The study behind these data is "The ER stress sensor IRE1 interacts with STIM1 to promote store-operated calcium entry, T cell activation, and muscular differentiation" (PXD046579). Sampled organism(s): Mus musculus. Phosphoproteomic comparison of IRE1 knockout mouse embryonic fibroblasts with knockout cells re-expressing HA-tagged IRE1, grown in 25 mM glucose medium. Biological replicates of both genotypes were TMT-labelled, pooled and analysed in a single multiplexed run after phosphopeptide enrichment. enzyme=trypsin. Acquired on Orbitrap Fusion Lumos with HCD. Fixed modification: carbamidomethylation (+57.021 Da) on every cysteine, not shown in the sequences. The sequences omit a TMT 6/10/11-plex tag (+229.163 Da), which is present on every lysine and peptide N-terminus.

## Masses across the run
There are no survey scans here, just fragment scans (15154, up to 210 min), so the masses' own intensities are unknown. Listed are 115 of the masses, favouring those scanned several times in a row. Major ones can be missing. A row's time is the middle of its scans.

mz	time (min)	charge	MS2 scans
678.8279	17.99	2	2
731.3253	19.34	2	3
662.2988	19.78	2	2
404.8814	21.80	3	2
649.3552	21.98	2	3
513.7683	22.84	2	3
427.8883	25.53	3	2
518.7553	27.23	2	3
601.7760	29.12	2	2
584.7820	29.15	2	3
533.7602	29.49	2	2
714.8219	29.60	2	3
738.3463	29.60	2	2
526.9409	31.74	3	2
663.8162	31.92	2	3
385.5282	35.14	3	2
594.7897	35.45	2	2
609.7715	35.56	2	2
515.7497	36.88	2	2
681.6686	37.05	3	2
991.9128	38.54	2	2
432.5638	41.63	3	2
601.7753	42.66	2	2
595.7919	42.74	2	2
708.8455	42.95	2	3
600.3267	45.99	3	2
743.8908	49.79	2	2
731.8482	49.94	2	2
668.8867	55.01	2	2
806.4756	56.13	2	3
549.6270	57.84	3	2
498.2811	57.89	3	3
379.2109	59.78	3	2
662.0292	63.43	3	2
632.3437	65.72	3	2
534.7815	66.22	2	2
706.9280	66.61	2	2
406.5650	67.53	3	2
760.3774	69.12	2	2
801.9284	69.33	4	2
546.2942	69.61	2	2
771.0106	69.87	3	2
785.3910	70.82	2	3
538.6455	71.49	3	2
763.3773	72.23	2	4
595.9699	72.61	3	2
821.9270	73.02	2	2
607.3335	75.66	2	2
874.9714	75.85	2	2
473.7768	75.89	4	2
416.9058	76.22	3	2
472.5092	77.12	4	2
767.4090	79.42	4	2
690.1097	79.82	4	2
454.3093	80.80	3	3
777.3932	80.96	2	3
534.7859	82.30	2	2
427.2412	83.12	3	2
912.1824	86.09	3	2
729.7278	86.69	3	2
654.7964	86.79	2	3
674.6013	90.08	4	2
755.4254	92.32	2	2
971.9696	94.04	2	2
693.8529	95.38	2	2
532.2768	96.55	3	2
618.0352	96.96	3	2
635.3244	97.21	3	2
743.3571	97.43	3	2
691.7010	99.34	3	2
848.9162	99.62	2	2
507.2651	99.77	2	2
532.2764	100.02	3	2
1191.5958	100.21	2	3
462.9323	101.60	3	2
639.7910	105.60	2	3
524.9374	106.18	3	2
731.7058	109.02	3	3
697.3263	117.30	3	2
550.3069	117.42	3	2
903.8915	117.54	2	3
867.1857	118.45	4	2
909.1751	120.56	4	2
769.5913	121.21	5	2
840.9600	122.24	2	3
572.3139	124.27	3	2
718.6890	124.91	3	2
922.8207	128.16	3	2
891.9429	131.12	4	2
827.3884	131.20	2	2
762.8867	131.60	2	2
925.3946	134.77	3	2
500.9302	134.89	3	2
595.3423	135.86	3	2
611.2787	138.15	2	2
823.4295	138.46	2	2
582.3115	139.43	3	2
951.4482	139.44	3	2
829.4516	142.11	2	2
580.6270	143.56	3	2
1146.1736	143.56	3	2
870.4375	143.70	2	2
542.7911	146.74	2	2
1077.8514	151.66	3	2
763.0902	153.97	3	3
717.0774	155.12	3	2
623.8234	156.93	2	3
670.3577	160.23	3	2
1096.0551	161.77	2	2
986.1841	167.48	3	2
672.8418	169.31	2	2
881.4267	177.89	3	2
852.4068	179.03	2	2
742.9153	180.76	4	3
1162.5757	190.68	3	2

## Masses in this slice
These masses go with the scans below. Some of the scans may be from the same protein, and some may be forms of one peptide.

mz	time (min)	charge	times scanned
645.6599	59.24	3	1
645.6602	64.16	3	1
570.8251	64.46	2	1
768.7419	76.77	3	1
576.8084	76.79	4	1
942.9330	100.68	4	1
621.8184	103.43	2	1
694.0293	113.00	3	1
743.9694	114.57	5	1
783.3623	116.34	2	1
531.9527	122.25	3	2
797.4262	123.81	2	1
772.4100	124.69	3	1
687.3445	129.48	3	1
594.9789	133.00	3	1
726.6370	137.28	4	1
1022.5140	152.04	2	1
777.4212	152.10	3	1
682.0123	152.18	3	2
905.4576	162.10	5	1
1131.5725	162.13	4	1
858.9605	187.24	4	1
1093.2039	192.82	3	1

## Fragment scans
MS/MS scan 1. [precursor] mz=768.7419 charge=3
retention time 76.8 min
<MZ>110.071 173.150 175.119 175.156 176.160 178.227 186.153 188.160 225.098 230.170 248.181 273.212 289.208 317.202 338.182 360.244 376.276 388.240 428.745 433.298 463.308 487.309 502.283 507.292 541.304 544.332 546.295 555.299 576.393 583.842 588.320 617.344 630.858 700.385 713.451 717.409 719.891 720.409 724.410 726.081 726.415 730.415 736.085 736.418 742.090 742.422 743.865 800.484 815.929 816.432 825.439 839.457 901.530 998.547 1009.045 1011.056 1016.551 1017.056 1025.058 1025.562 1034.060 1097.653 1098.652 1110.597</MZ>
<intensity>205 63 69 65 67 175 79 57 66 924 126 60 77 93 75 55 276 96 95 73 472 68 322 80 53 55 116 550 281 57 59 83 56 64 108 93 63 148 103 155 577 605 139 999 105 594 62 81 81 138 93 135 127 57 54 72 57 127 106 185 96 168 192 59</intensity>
Top hit: SANPTRPSS[Phospho]PVTSHISK, near certain
Source protein: Ubiquitin carboxyl-terminal hydrolase BAP1 (Bap1, Q99PU7)
Fragment ions: 376.276 y1, 463.308 y2, 576.393 y3, 713.451 y4, 800.484 y5, 901.530 y6, 1097.653 y8, 317.202 b1, 388.240 b2, 502.283 b3, 700.385 b5, 428.745 b6²⁺, 583.842 y9-H3PO4²⁺, 839.457 b6-NH3, 555.299 b9-H3PO4²⁺, 743.865 b12-H2O²⁺, 815.929 b14-H3PO4²⁺, 289.208 a1, 360.244 a2, 736.085 parent-H3PO4³⁺, 338.182 SHI internal, 110.071 Imm-H, 230.170 intact tag, 816.432 b14-H3PO4²⁺ M+1, 1098.652 y8 M+1

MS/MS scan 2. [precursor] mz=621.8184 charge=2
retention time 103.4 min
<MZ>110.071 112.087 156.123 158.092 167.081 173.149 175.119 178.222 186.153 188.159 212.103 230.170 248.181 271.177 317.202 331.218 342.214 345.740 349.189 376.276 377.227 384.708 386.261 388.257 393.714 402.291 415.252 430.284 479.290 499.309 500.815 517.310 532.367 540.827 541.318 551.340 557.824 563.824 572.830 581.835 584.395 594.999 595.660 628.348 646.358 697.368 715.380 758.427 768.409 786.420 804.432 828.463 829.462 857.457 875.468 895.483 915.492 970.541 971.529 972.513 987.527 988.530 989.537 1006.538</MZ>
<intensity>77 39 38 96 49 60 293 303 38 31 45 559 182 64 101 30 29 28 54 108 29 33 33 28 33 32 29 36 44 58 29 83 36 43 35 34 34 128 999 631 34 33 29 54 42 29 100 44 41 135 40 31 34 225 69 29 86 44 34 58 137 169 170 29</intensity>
Top hit: SLS[Phospho]ESAALR, likely; alternatively SLSES[Phospho]AALR, long shot
Source protein: Regulator of G-protein signaling 12 (Rgs12, Q8CGE9)
Fragment ions (best match): 175.119 y1, 517.310 y5, 646.358 y6, 317.202 b1, 430.284 b2, 158.092 y1-NH3, 271.177 y2-NH3, 342.214 y3-NH3, 828.463 y8-H3PO4, 499.309 b3-H3PO4, 628.348 b4-H3PO4, 715.380 b5-H3PO4, 786.420 b6-H3PO4, 857.457 b7-H3PO4, 970.541 b8-H3PO4, 402.291 a2, 572.830 parent-H3PO4²⁺, 112.087 Imm-R-NH3, 230.170 intact tag

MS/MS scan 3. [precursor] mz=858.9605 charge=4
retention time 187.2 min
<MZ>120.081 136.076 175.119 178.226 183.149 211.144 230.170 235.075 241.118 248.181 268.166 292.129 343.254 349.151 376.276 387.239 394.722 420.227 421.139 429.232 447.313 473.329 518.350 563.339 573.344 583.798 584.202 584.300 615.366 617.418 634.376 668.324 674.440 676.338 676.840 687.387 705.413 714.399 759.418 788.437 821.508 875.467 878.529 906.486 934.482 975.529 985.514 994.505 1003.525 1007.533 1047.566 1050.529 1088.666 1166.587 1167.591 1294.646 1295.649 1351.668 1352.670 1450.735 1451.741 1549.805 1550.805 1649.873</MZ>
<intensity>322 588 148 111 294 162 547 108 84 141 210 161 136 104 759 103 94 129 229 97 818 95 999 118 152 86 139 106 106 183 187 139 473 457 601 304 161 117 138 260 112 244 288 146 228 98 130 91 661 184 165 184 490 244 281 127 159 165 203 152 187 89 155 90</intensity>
Top hit: ITENTSQYQGVVVYSM[Oxidation]ADIPLGFGVAAK, near certain
Source protein: 60S ribosome subunit biogenesis protein NIP7 homolog (Nip7, Q9CXK8)
Fragment ions: 376.276 y1, 447.313 y2, 518.350 y3, 617.418 y4, 674.440 y5, 821.508 y6, 878.529 y7, 1088.666 y9, 343.254 b1, 573.344 b3, 687.387 b4, 788.437 b5, 875.467 b6, 1003.525 b7, 1166.587 b8, 1294.646 b9, 1351.668 b10, 1450.735 b11, 1549.805 b12, 759.418 y13-NH3²⁺, 985.514 b7-H2O, 975.529 a7, 183.149 IP-CO internal, 211.144 IP internal, 235.075 SM[Oxidation] internal, 268.166 PLG internal, 292.129 QY internal, 349.151 YQG internal, 421.139 SM[Oxidation]AD internal, 120.081 Imm-F, 136.076 Imm-Y, 230.170 intact tag, 1167.591 b8 M+1, 1295.649 b9 M+1, 1352.670 b10 M+1, 1451.741 b11 M+1, 1550.805 b12 M+1

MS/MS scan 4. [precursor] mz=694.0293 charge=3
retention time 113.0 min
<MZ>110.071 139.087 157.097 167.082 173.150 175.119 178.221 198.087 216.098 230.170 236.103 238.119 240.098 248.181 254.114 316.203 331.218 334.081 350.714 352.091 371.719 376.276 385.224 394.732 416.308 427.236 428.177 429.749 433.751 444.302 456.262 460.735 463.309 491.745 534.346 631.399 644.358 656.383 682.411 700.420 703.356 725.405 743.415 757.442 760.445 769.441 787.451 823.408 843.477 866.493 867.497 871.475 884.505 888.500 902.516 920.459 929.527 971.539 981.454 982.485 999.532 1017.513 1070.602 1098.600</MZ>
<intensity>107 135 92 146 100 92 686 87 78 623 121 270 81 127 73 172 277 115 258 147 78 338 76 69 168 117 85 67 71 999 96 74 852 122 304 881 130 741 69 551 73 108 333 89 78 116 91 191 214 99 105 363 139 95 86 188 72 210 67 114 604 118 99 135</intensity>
Top hit: TLPDSQQVPSS[Phospho]PASK, near certain
Source protein: Regulator of G-protein signaling 12 (Rgs12, Q8CGE9)
Fragment ions: 376.276 y1, 463.309 y2, 534.346 y3, 631.399 y4, 316.203 y4²⁺, 982.485 y7, 491.745 y7²⁺, 331.218 b1, 444.302 b2, 656.383 b4, 743.415 b5, 871.475 b6, 999.532 b7, 1098.600 b8, 700.420 y5-H3PO4, 350.714 y5-H3PO4²⁺, 787.451 y6-H3PO4, 884.505 y7-H3PO4, 725.405 b5-H2O, 416.308 a2, 843.477 a6, 971.539 a7, 1070.602 a8, 198.087 SQ-H2O internal, 216.098 SQ internal, 334.081 PSS[Phospho]-H2O internal, 352.091 PSS[Phospho] internal, 428.177 PDSQ internal, 230.170 intact tag

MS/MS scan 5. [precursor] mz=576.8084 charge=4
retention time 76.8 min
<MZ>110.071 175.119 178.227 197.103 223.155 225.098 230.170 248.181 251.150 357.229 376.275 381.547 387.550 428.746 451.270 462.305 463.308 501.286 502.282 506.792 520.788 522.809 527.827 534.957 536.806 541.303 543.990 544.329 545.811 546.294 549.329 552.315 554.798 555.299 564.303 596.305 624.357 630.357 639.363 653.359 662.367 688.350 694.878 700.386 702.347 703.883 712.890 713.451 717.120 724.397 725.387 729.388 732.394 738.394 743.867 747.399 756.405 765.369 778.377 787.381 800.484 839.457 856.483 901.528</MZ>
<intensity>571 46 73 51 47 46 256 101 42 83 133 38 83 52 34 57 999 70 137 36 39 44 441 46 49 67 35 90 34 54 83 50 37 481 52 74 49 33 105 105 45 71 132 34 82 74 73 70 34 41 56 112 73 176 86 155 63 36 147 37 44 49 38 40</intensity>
Same neutral mass as scan 1, at another charge and at about the same time. Recurring here: scan 1's b3, b5, b6²⁺, y1, y2, y4, y5 and y6.
Top hit: SANPTRPSS[Phospho]PVTSHISK, very likely
Source protein: Ubiquitin carboxyl-terminal hydrolase BAP1 (Bap1, Q99PU7)
Fragment ions: 376.275 y1, 463.308 y2, 713.451 y4, 357.229 y4²⁺, 800.484 y5, 901.528 y6, 451.270 y6²⁺, 549.329 y8²⁺, 502.282 b3, 700.386 b5, 856.483 b6, 428.746 b6²⁺, 520.788 b8²⁺, 702.347 b11²⁺, 223.155 y2-H2O²⁺, 839.457 b6-NH3, 555.299 b9-H3PO4²⁺, 653.359 b11-H3PO4²⁺, 703.883 b12-H3PO4²⁺, 743.867 b12-H2O²⁺, 747.399 b13-H3PO4²⁺, 787.381 b13-H2O²⁺, 552.315 parent-H3PO4⁴⁺, 197.103 SH-CO internal, 225.098 SH internal, 251.150 HI internal, 110.071 Imm-H, 230.170 intact tag

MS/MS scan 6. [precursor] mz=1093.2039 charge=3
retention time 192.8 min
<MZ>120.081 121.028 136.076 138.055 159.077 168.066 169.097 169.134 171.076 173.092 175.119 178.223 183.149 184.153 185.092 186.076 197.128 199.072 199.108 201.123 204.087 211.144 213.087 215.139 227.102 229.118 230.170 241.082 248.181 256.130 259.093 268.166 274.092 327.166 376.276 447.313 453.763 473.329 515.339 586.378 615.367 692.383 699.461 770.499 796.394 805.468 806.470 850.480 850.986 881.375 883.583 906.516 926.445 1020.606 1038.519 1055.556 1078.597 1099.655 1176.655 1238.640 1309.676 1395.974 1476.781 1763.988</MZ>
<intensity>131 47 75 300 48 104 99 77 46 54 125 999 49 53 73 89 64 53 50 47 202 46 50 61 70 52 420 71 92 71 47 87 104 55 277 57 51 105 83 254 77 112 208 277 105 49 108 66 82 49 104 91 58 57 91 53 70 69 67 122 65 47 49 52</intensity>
Top hit: TALALAITDS[Phospho]ELSDEEASILESGGFSVSR, toss-up; alternatively TALALAITDSELS[Phospho]DEEASILESGGFSVSR, long shot
Source protein: Reticulophagy regulator 2 (Retreg2, Q6NS82)
Fragment ions (best match): 175.119 y1, 796.394 y8, 1038.519 y10, 1238.640 y12, 1309.676 y13, 515.339 b3, 586.378 b4, 699.461 b5, 770.499 b6, 883.583 b7, 1099.655 b9, 120.081 Imm-F, 230.170 intact tag

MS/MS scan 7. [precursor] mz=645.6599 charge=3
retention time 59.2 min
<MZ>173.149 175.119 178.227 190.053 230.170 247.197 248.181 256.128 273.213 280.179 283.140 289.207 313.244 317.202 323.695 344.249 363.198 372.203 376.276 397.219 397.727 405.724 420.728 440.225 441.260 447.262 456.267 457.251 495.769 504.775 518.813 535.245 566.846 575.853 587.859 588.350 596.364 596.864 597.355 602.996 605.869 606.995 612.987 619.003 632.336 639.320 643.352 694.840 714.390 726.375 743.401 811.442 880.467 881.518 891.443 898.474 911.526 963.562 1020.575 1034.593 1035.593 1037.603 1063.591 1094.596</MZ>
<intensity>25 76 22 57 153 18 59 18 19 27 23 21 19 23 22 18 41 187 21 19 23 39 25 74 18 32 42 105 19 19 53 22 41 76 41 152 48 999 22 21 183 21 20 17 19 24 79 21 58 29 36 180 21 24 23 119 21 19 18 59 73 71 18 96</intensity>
Top hit: RNSSS[Phospho]PVSPASVPGQR, very likely; alternatively RNSS[Phospho]SPVSPASVPGQR, long shot
Source protein: Probable E3 ubiquitin-protein ligase IRF2BPL (Irf2bpl, Q8K3X4)
Fragment ions (best match): 175.119 y1, 457.251 y4, 643.352 y6, 714.390 y7, 811.442 y8, 898.474 y9, 1094.596 y11, 440.225 y4-NH3, 397.219 y8-H2O²⁺, 880.467 y9-H2O, 743.401 b5-H3PO4, 372.203 b5-H3PO4²⁺, 420.728 b6-H3PO4²⁺, 256.128 SPA internal, 283.140 PGQ internal, 230.170 intact tag

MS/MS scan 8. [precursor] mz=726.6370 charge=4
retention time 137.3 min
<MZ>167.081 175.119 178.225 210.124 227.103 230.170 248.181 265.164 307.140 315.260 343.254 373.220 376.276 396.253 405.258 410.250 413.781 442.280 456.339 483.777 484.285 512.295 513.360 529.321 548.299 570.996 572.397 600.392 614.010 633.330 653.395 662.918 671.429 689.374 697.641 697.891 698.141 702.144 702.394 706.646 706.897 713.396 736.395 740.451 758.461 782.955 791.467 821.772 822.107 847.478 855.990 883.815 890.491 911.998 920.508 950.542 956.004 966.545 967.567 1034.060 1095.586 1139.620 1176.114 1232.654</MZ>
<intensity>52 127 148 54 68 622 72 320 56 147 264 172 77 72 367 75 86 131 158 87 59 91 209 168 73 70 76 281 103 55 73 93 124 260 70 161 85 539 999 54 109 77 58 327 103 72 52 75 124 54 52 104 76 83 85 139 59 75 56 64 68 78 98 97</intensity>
Top hit: ILGSAS[Phospho]PEEEQEKPILDRPTR, near certain
Source protein: SUZ RNA-binding domain-containing (Szrd1, Q6NXN1)
Fragment ions: 175.119 y1, 373.220 y3, 529.321 y4, 265.164 y4²⁺, 967.567 y8, 484.285 y8²⁺, 662.918 y9²⁺, 442.280 y9³⁺, 791.467 y11²⁺, 855.990 y12²⁺, 570.996 y12³⁺, 920.508 y13²⁺, 614.010 y13³⁺, 689.374 y15³⁺, 343.254 b1, 456.339 b2, 513.360 b3, 600.392 b4, 671.429 b5, 512.295 y4-NH3, 950.542 y8-NH3, 782.955 y11-NH3²⁺, 847.478 y12-NH3²⁺, 911.998 y13-NH3²⁺, 740.451 b6-H3PO4, 966.545 b8-H3PO4, 1095.586 b9-H3PO4, 315.260 a1, 572.397 a4, 702.144 parent-H3PO4⁴⁺, 227.103 PE internal, 230.170 intact tag, 702.394 parent-H3PO4⁴⁺ M+1

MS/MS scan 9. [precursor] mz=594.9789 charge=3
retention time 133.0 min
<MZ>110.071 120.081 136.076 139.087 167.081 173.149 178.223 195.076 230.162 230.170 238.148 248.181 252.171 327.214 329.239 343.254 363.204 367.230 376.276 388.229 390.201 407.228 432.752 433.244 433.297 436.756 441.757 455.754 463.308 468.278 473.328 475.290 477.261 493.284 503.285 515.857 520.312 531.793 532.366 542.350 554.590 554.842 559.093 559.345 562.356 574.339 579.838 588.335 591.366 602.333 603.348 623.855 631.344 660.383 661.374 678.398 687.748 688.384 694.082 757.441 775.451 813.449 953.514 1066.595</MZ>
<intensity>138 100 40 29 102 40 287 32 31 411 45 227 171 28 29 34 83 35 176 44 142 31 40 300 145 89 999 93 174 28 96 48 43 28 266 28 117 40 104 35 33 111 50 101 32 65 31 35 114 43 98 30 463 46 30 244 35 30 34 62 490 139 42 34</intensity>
Top hit: CLQLS[Phospho]PPSQSK, near certain
Source protein: MAP kinase-interacting serine/threonine-protein kinase 2 (Mknk2, Q8CDB0)
Fragment ions: 376.276 y1, 463.308 y2, 591.366 y3, 678.398 y4, 775.451 y5, 388.229 y5²⁺, 436.756 y6²⁺, 390.201 b1, 503.285 b2, 631.344 b3, 574.339 y3-NH3, 660.383 y4-H2O, 661.374 y4-NH3, 757.441 y5-H2O, 813.449 b5-H3PO4, 475.290 a2, 603.348 a3, 230.170 intact tag

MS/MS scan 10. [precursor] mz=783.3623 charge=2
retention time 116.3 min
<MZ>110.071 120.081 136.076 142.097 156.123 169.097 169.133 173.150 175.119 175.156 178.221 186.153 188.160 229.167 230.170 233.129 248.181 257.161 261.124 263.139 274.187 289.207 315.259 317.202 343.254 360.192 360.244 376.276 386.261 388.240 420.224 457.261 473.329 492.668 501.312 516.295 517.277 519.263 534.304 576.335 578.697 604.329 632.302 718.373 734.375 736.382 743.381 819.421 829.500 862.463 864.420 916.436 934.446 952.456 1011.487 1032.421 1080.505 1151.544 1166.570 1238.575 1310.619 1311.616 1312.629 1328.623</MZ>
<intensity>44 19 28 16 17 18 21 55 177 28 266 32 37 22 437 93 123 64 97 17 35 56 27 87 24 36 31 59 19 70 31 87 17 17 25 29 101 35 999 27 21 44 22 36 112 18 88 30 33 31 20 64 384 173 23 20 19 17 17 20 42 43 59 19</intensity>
Top hit: SAS[Phospho]FNTDPYVR, near certain
Source protein: Protein argonaute-2 (Ago2, Q8CJG0)
Fragment ions: 175.119 y1, 274.187 y2, 534.304 y4, 864.420 y7, 1011.487 y8, 317.202 b1, 388.240 b2, 1032.421 b7, 257.161 y2-NH3, 420.224 y3-NH3, 516.295 y4-H2O, 517.277 y4-NH3, 632.302 y5-NH3, 1080.505 y9-H3PO4, 1151.544 y10-H3PO4, 457.261 b3-H3PO4, 604.329 b4-H3PO4, 718.373 b5-H3PO4, 819.421 b6-H3PO4, 934.446 b7-H3PO4, 289.207 a1, 360.244 a2, 734.375 parent-H3PO4²⁺, 233.129 PY-CO internal, 261.124 PY internal, 263.139 YV internal, 360.192 PYV internal, 120.081 Imm-F, 136.076 Imm-Y, 230.170 intact tag

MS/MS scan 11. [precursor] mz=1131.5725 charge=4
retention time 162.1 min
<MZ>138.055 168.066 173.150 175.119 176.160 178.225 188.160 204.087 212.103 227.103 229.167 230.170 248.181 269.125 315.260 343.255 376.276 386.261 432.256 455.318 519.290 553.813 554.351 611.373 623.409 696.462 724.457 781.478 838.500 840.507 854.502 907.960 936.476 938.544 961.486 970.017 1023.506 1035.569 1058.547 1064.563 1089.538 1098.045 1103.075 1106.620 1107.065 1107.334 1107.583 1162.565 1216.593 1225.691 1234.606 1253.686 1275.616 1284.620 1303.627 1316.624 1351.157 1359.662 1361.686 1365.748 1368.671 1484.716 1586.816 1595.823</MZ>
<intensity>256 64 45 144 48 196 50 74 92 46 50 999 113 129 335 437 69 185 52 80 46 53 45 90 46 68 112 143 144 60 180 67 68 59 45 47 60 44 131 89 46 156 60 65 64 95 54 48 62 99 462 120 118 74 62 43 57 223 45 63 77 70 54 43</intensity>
Top hit: LPNGLGGPNGFPKPAPEEGPPELNRQS[Phospho]PNSSSAATSVASR, near certain
Source protein: Probable E3 ubiquitin-protein ligase IRF2BPL (Irf2bpl, Q8K3X4)
Fragment ions: 175.119 y1, 432.256 y4, 519.290 y5, 936.476 y10, 1023.506 y11, 1234.606 y13, 343.255 b1, 554.351 b3, 611.373 b4, 724.457 b5, 781.478 b6, 838.500 b7, 1106.620 b10, 1253.686 b11, 854.502 b13²⁺, 938.544 b15²⁺, 1216.593 y13-H2O, 1303.627 y14-H3PO4, 907.960 y18-H3PO4²⁺, 1098.045 y22-H3PO4²⁺, 1162.565 y23-H3PO4²⁺, 1275.616 y25-H3PO4²⁺, 1359.662 y27-H3PO4²⁺, 1586.816 y29-H3PO4²⁺, 315.260 a1, 696.462 a5, 1225.691 a11, 212.103 PN internal, 227.103 PE internal, 269.125 PNG internal, 455.318 PK internal, 623.409 PKPA internal, 230.170 intact tag

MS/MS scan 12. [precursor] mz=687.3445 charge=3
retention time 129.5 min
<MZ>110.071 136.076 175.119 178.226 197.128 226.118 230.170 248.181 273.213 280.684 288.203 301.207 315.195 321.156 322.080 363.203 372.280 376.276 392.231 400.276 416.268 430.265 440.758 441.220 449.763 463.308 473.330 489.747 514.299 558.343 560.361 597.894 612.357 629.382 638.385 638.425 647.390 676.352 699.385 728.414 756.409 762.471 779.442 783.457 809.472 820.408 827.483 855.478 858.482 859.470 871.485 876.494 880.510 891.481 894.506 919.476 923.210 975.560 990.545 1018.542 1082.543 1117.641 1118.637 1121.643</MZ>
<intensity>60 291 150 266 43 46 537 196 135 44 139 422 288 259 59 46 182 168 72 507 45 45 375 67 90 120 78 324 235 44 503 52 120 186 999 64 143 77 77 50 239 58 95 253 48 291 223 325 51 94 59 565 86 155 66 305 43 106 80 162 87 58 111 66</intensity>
Top hit: AM[Oxidation]LDSGVYPPGS[Phospho]PSK, near certain
Source protein: SNARE-associated protein Snapin (Snapin, Q9Z266)
Fragment ions: 376.276 y1, 463.308 y2, 560.361 y3, 280.684 y3²⁺, 441.220 y6²⁺, 489.747 y7²⁺, 301.207 b1, 676.352 b4, 820.408 b6, 919.476 b7, 1082.543 b8, 629.382 y4-H3PO4, 315.195 y4-H3PO4²⁺, 783.457 y6-H3PO4, 392.231 y6-H3PO4²⁺, 880.510 y7-H3PO4, 440.758 y7-H3PO4²⁺, 612.357 b4-CH4SO, 699.385 b5-CH4SO, 756.409 b6-CH4SO, 855.478 b7-CH4SO, 1018.542 b8-CH4SO, 273.213 a1, 891.481 a7, 322.080 PGS[Phospho] internal, 136.076 Imm-Y, 230.170 intact tag

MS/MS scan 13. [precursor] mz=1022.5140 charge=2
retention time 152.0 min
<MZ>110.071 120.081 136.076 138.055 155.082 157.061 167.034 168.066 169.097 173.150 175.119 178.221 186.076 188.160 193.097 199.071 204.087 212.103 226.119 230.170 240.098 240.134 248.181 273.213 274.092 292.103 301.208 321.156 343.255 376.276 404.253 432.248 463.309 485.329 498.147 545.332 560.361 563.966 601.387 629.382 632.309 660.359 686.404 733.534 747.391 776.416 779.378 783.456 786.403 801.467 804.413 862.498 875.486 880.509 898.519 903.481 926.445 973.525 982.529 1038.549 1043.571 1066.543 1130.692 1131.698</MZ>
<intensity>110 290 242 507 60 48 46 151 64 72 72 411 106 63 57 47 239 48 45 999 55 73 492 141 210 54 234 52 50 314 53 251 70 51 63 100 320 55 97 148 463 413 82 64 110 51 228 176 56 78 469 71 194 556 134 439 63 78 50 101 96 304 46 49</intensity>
Against scan 12, the neutral mass is about 16.00 Da lighter. Recurring here: scan 12's b1, y1, y2 and y3. Shifted by that mass: scan 12's b4 to 660.359, b6 to 804.413, b7 to 903.481, b8 to 1066.543.
Top hit: AMLDSGVYPPGS[Phospho]PSK, near certain
Source protein: SNARE-associated protein Snapin (Snapin, Q9Z266)
Fragment ions: 376.276 y1, 463.309 y2, 560.361 y3, 301.208 b1, 432.248 b2, 545.332 b3, 660.359 b4, 747.391 b5, 804.413 b6, 903.481 b7, 1066.543 b8, 629.382 y4-H3PO4, 686.404 y5-H3PO4, 783.456 y6-H3PO4, 880.509 y7-H3PO4, 1043.571 y8-H3PO4, 786.403 b6-H2O, 273.213 a1, 404.253 a2, 776.416 a6, 875.486 a7, 1038.549 a8, 973.525 parent-H3PO4²⁺, 155.082 PG internal, 136.076 Imm-Y, 230.170 intact tag

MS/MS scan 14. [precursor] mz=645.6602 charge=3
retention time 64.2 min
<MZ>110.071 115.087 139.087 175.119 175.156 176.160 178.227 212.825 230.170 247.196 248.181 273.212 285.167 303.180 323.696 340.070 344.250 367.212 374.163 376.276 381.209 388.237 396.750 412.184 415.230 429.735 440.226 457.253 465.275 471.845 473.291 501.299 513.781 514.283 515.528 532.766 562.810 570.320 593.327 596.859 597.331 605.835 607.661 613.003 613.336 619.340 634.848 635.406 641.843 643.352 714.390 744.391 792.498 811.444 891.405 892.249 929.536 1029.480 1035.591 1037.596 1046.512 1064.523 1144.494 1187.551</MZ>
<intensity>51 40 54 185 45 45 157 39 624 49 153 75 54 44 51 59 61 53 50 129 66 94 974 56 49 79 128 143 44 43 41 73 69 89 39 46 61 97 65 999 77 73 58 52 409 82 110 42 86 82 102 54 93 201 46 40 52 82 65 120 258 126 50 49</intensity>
The same precursor as scan 7, but 5 min later. A modification may sit on another residue here, which would move the fragments between the two sites. The peaks in common include that scan's y1, y4, y6, y7 and y8.
Top hit: RNSSSPVS[Phospho]PASVPGQR, near certain
Source protein: Probable E3 ubiquitin-protein ligase IRF2BPL (Irf2bpl, Q8K3X4)
Fragment ions: 175.119 y1, 303.180 y2, 457.253 y4, 643.352 y6, 714.390 y7, 811.444 y8, 381.209 b5²⁺, 429.735 b6²⁺, 285.167 y2-H2O, 440.226 y4-NH3, 570.320 b3-NH3, 744.391 b5-NH3, 513.781 b8-H3PO4²⁺, 613.003 parent-H3PO4³⁺, 230.170 intact tag, 514.283 b8-H3PO4²⁺ M+1

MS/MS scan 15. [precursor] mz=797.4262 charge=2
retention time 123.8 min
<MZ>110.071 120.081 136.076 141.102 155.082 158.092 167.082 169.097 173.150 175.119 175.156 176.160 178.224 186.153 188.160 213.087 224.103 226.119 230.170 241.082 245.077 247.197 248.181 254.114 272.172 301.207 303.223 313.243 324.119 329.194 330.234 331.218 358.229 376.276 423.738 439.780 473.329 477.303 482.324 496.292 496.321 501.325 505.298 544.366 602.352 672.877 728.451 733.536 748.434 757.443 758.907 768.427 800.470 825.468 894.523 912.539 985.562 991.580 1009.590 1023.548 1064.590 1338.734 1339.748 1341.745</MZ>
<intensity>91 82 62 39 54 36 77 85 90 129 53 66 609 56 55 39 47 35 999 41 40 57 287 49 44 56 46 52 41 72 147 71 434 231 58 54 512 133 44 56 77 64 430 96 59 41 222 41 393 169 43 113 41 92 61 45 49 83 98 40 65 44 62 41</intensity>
Top hit: QFPPS[Phospho]PSAPK, near certain
Source protein: Peroxisomal membrane protein PEX14 (Pex14, Q9R0A0)
Fragment ions: 376.276 y1, 473.329 y2, 544.366 y3, 728.451 y5, 358.229 b1, 505.298 b2, 602.352 b3, 894.523 y7-H3PO4, 991.580 y8-H3PO4, 496.292 y8-H3PO4²⁺, 768.427 b5-H3PO4, 1023.548 b8-H3PO4, 330.234 a1, 477.303 a2, 748.434 parent-H3PO4²⁺, 141.102 AP-CO internal, 169.097 AP internal, 120.081 Imm-F, 230.170 intact tag

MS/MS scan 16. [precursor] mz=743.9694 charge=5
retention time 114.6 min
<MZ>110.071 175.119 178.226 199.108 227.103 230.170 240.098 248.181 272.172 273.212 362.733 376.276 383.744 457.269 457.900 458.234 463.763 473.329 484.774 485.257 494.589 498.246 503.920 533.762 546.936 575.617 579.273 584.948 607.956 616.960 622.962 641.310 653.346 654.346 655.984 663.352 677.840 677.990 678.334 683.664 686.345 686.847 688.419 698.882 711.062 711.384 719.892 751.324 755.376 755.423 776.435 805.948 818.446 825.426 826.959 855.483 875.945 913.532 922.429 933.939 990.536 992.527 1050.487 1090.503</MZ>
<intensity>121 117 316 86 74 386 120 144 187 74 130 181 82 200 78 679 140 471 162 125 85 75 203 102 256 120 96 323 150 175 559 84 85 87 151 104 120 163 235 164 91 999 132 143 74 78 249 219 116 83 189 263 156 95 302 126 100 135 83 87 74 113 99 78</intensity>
Top hit: TTPPES[Phospho]APQNGPSPMAALM[Oxidation]SVADTLGTAHSPK, long shot; alternatively TTPPES[Phospho]APQNGPSPM[Oxidation]AALMSVADTLGTAHSPK, long shot; alternatively TT[Phospho]PPESAPQNGPSPM[Oxidation]AALMSVADTLGTAHSPK, long shot
Source protein: Probable E3 ubiquitin-protein ligase IRF2BPL (Irf2bpl, Q8K3X4), if the peptide is right
Fragment ions (best match): 376.276 y1, 473.329 y2, 463.763 y7²⁺, 755.423 b5, 922.429 b6, 1090.503 b8, 272.172 y3-NH3²⁺, 992.527 b8-H3PO4, 110.071 Imm-H, 230.170 intact tag

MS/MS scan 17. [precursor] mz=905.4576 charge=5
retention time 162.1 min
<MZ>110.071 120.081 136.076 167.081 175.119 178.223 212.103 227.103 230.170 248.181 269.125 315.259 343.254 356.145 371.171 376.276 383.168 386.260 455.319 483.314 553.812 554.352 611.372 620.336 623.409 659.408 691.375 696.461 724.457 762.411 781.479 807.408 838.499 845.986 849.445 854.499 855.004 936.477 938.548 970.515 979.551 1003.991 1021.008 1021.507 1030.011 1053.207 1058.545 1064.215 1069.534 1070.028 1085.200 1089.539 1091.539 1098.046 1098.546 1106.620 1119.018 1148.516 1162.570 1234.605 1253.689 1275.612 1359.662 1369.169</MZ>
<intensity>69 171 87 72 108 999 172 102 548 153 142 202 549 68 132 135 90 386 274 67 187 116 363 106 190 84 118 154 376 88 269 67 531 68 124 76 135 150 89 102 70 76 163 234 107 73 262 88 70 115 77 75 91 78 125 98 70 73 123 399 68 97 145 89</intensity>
The same neutral mass as scan 11, in a different charge state and at about the same time. The peaks in common include scan 11's b7, b10, b11, b13²⁺, b15²⁺, y1, y10 and y13.
Top hit: LPNGLGGPNGFPKPAPEEGPPELNRQS[Phospho]PNSSSAATSVASR, near certain
Source protein: Probable E3 ubiquitin-protein ligase IRF2BPL (Irf2bpl, Q8K3X4)
Fragment ions: 175.119 y1, 620.336 y6, 691.375 y7, 762.411 y8, 849.445 y9, 936.477 y10, 1234.605 y13, 343.254 b1, 554.352 b3, 611.372 b4, 724.457 b5, 781.479 b6, 838.499 b7, 1106.620 b10, 1253.689 b11, 854.499 b13²⁺, 938.548 b15²⁺, 1021.008 y20-H3PO4²⁺, 1069.534 y21-H3PO4²⁺, 1098.046 y22-H3PO4²⁺, 1162.570 y23-H3PO4²⁺, 1275.612 y25-H3PO4²⁺, 1359.662 y27-H3PO4²⁺, 845.986 b13-NH3²⁺, 315.259 a1, 696.461 a5, 212.103 PN internal, 227.103 PE internal, 269.125 PNG internal, 356.145 PEE internal, 455.319 PK internal, 623.409 PKPA internal, 659.408 GFPK internal, 120.081 Imm-F, 230.170 intact tag, 855.004 b13²⁺ M+1, 1021.507 y20-H3PO4²⁺ M+1, 1070.028 y21-H3PO4²⁺ M+1, 1098.546 y22-H3PO4²⁺ M+1

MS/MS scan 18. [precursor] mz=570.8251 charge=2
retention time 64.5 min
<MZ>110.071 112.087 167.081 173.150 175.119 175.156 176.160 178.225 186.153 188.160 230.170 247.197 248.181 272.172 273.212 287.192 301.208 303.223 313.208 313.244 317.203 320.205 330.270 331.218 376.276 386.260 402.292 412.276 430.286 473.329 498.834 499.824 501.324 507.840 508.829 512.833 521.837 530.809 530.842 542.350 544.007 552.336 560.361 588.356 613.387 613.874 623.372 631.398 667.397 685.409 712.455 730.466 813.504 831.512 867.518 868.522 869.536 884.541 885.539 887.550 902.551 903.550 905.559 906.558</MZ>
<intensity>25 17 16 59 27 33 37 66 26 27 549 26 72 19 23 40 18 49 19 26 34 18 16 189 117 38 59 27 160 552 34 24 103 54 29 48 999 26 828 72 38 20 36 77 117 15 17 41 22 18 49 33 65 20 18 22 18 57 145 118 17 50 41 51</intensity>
Top hit: none found

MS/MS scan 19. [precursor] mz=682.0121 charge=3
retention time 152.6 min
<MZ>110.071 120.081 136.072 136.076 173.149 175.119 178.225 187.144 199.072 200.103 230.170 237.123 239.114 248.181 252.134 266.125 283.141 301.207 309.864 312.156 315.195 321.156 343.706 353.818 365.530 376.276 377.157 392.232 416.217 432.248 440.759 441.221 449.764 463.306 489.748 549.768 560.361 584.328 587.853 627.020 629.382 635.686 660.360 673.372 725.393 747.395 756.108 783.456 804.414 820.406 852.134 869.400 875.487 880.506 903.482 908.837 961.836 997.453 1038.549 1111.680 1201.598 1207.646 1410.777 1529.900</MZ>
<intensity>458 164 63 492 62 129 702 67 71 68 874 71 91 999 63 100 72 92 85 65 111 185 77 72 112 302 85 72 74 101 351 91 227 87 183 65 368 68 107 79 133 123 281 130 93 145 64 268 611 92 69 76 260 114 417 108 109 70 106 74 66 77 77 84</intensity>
The same neutral mass as scan 13, in a different charge state. The peaks in common include that scan's b2, b4, b5, b6, b7, y1, y2 and y3.
Top hit: AMLDSGVYPPGS[Phospho]PSK, near certain
Source protein: SNARE-associated protein Snapin (Snapin, Q9Z266)
Fragment ions: 376.276 y1, 463.306 y2, 560.361 y3, 441.221 y6²⁺, 489.748 y7²⁺, 301.207 b1, 432.248 b2, 660.360 b4, 747.395 b5, 804.414 b6, 903.482 b7, 629.382 y4-H3PO4, 315.195 y4-H3PO4²⁺, 343.706 y5-H3PO4²⁺, 783.456 y6-H3PO4, 392.232 y6-H3PO4²⁺, 880.506 y7-H3PO4, 440.759 y7-H3PO4²⁺, 875.487 a7, 252.134 PPG internal, 136.076 Imm-Y, 230.170 intact tag

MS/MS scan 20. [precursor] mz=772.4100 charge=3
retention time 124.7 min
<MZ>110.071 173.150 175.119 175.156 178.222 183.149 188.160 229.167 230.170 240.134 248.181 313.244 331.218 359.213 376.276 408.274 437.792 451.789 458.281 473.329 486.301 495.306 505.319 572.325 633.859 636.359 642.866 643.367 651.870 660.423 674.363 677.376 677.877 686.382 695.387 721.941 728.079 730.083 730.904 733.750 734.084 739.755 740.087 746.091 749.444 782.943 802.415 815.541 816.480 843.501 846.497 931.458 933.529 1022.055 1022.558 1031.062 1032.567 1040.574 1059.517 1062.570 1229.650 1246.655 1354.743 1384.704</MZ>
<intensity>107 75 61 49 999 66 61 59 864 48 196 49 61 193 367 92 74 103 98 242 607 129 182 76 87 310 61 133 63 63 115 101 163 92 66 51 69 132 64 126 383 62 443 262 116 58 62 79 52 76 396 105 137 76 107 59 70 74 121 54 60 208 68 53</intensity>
Top hit: EVKSS[Phospho]PSESPLMEK, very likely
Source protein: Sodium-dependent phosphate transporter 1 (Slc20a1, Q61609)
Fragment ions: 376.276 y1, 505.319 y2, 636.359 y3, 749.444 y4, 846.497 y5, 933.529 y6, 1062.570 y7, 1246.655 y9, 359.213 b1, 458.281 b2, 815.541 b3, 408.274 b3²⁺, 451.789 b4²⁺, 486.301 b5-H3PO4²⁺, 642.866 b8-H3PO4²⁺, 686.382 b9-H3PO4²⁺, 331.218 a1, 739.755 parent-H3PO4³⁺, 230.170 intact tag

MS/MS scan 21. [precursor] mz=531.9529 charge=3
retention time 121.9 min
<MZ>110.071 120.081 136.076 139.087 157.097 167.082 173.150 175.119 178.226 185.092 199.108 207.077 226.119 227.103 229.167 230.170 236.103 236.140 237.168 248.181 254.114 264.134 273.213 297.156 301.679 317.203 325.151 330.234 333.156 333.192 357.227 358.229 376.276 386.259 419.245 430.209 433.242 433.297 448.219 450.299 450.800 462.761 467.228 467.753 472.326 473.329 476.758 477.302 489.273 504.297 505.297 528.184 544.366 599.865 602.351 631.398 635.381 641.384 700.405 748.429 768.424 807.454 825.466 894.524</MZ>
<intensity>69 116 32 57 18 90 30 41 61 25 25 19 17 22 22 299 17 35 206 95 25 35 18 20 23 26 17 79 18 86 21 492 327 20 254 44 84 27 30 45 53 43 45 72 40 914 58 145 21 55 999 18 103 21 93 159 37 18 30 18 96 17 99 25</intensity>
The same neutral mass as scan 15, in a different charge state, but 2 min earlier. The peaks in common include that scan's b1, b2, b3, y1, y2 and y3.
Top hit: QFPPS[Phospho]PSAPK, near certain
Source protein: Peroxisomal membrane protein PEX14 (Pex14, Q9R0A0)
Fragment ions: 376.276 y1, 473.329 y2, 237.168 y2²⁺, 544.366 y3, 631.398 y4, 358.229 b1, 505.297 b2, 602.351 b3, 894.524 y7-H3PO4, 768.424 b5-H3PO4, 330.234 a1, 477.302 a2, 157.097 PS-CO internal, 167.082 PS-H2O internal, 185.092 PS internal, 120.081 Imm-F, 230.170 intact tag

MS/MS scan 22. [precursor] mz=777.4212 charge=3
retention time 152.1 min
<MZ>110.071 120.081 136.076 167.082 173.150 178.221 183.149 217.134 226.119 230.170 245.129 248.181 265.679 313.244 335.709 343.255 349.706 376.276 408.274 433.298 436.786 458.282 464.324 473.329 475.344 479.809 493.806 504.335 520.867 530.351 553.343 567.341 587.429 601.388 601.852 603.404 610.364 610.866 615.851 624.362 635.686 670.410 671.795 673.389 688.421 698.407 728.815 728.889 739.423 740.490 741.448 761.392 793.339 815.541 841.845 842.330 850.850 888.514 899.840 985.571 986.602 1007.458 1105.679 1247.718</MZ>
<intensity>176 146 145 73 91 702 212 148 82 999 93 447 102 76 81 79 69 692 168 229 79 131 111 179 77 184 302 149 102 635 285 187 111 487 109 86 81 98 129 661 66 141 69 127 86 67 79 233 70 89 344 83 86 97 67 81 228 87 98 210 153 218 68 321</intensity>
Top hit: KVEGNFNPFAS[Phospho]PQK, near certain
Source protein: Protein ILRUN (Ilrun, Q3TT38)
Fragment ions: 376.276 y1, 504.335 y2, 601.388 y3, 587.429 b1, 815.541 b3, 408.274 b3²⁺, 436.786 b4²⁺, 986.602 b5, 493.806 b5²⁺, 567.341 b6²⁺, 1247.718 b7, 624.362 b7²⁺, 670.410 y4-H3PO4, 335.709 y4-H3PO4²⁺, 741.448 y5-H3PO4, 888.514 y6-H3PO4, 985.571 y7-H3PO4, 615.851 b7-NH3²⁺, 120.081 Imm-F, 230.170 intact tag

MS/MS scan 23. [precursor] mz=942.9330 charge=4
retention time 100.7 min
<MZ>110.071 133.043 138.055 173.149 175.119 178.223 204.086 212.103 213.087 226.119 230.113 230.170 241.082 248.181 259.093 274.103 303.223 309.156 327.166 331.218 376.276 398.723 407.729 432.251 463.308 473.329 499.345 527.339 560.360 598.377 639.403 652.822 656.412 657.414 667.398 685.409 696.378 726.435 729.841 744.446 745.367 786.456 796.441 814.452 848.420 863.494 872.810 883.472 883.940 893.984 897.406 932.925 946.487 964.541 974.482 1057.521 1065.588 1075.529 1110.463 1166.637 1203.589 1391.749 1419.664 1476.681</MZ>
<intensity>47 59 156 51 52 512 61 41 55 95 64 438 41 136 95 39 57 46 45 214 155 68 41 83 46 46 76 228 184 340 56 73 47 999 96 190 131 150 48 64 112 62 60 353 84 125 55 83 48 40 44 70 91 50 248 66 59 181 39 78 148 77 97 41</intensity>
Top hit: TPVASECTQTDGAEEVAGSCPQTTTHS[Phospho]PPSK, near certain
Source protein: Ubiquitin carboxyl-terminal hydrolase BAP1 (Bap1, Q99PU7)
Fragment ions: 376.276 y1, 463.308 y2, 560.360 y3, 657.414 y4, 745.367 y11²⁺, 897.406 y14²⁺, 932.925 y15²⁺, 331.218 b1, 527.339 b3, 598.377 b4, 685.409 b5, 814.452 b6, 974.482 b7, 1075.529 b8, 1203.589 b9, 1419.664 b11, 1476.681 b12, 639.403 y4-H2O, 726.435 y5-H3PO4, 863.494 y6-H3PO4, 432.251 y6-H3PO4²⁺, 964.541 y7-H3PO4, 1065.588 y8-H3PO4, 1166.637 y9-H3PO4, 1391.749 y11-H3PO4, 696.378 y11-H3PO4²⁺, 848.420 y14-H3PO4²⁺, 883.940 y15-H3PO4²⁺, 667.398 b5-H2O, 796.441 b6-H2O, 1057.521 b8-H2O, 303.223 a1, 499.345 a3, 786.456 a6, 946.487 a7, 212.103 TQ-H2O internal, 226.119 PQ internal, 230.113 TQ internal, 241.082 EE-H2O internal, 259.093 EE internal, 274.103 TDG internal, 309.156 PQT-H2O internal, 327.166 PQT internal, 110.071 Imm-H, 133.043 Imm-C(cam), 230.170 intact tag

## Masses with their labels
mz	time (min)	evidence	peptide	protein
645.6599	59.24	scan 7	RNSSS[Phospho]PVSPASVPGQR (site uncertain)	Irf2bpl
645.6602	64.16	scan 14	RNSSSPVS[Phospho]PASVPGQR	Irf2bpl
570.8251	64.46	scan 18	unknown	-
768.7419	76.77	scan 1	SANPTRPSS[Phospho]PVTSHISK	Bap1
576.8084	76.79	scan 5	SANPTRPSS[Phospho]PVTSHISK	Bap1
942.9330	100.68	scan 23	TPVASECTQTDGAEEVAGSCPQTTTHS[Phospho]PPSK	Bap1
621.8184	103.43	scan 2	SLS[Phospho]ESAALR (site uncertain)	Rgs12
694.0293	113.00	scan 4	TLPDSQQVPSS[Phospho]PASK	Rgs12
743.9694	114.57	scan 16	TTPPES[Phospho]APQNGPSPMAALM[Oxidation]SVADTLGTAHSPK (only a guess)	Irf2bpl, if the peptide is right
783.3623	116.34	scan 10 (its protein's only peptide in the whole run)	SAS[Phospho]FNTDPYVR	Ago2 (rests on one peptide)
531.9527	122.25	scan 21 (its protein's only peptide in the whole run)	QFPPS[Phospho]PSAPK	Pex14 (rests on one peptide)
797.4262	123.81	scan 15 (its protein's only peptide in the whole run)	QFPPS[Phospho]PSAPK	Pex14 (rests on one peptide)
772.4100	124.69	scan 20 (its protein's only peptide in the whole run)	EVKSS[Phospho]PSESPLMEK	Slc20a1 (rests on one peptide)
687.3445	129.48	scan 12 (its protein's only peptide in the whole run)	AM[Oxidation]LDSGVYPPGS[Phospho]PSK	Snapin (rests on one peptide)
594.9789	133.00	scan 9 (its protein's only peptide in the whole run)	CLQLS[Phospho]PPSQSK	Mknk2 (rests on one peptide)
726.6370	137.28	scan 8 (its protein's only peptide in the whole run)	ILGSAS[Phospho]PEEEQEKPILDRPTR	Szrd1 (rests on one peptide)
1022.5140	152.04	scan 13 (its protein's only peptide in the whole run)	AMLDSGVYPPGS[Phospho]PSK	Snapin (rests on one peptide)
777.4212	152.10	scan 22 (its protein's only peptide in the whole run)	KVEGNFNPFAS[Phospho]PQK	Ilrun (rests on one peptide)
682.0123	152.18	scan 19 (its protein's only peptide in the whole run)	AMLDSGVYPPGS[Phospho]PSK	Snapin (rests on one peptide)
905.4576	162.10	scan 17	LPNGLGGPNGFPKPAPEEGPPELNRQS[Phospho]PNSSSAATSVASR	Irf2bpl
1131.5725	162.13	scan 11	LPNGLGGPNGFPKPAPEEGPPELNRQS[Phospho]PNSSSAATSVASR	Irf2bpl
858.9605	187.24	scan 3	ITENTSQYQGVVVYSM[Oxidation]ADIPLGFGVAAK	Nip7
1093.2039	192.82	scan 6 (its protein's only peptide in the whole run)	TALALAITDS[Phospho]ELSDEEASILESGGFSVSR (site uncertain)	Retreg2 (rests on one peptide)

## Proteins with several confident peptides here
- Scans 1, 5 and 23: 2 peptides of Ubiquitin carboxyl-terminal hydrolase BAP1 (Bap1, Q99PU7). These scans cover residues 301-331 and 512-528 of its 728 residues.
- Scans 2 and 4: 2 peptides of Regulator of G-protein signaling 12 (Rgs12, Q8CGE9). These scans cover residues 169-177 and 840-854 of its 1381 residues.
- Scans 7, 11, 14 and 17: 2 peptides of Probable E3 ubiquitin-protein ligase IRF2BPL (Irf2bpl, Q8K3X4). These scans cover residues 169-208 and 634-649 of its 775 residues. Scan 16 may belong here too.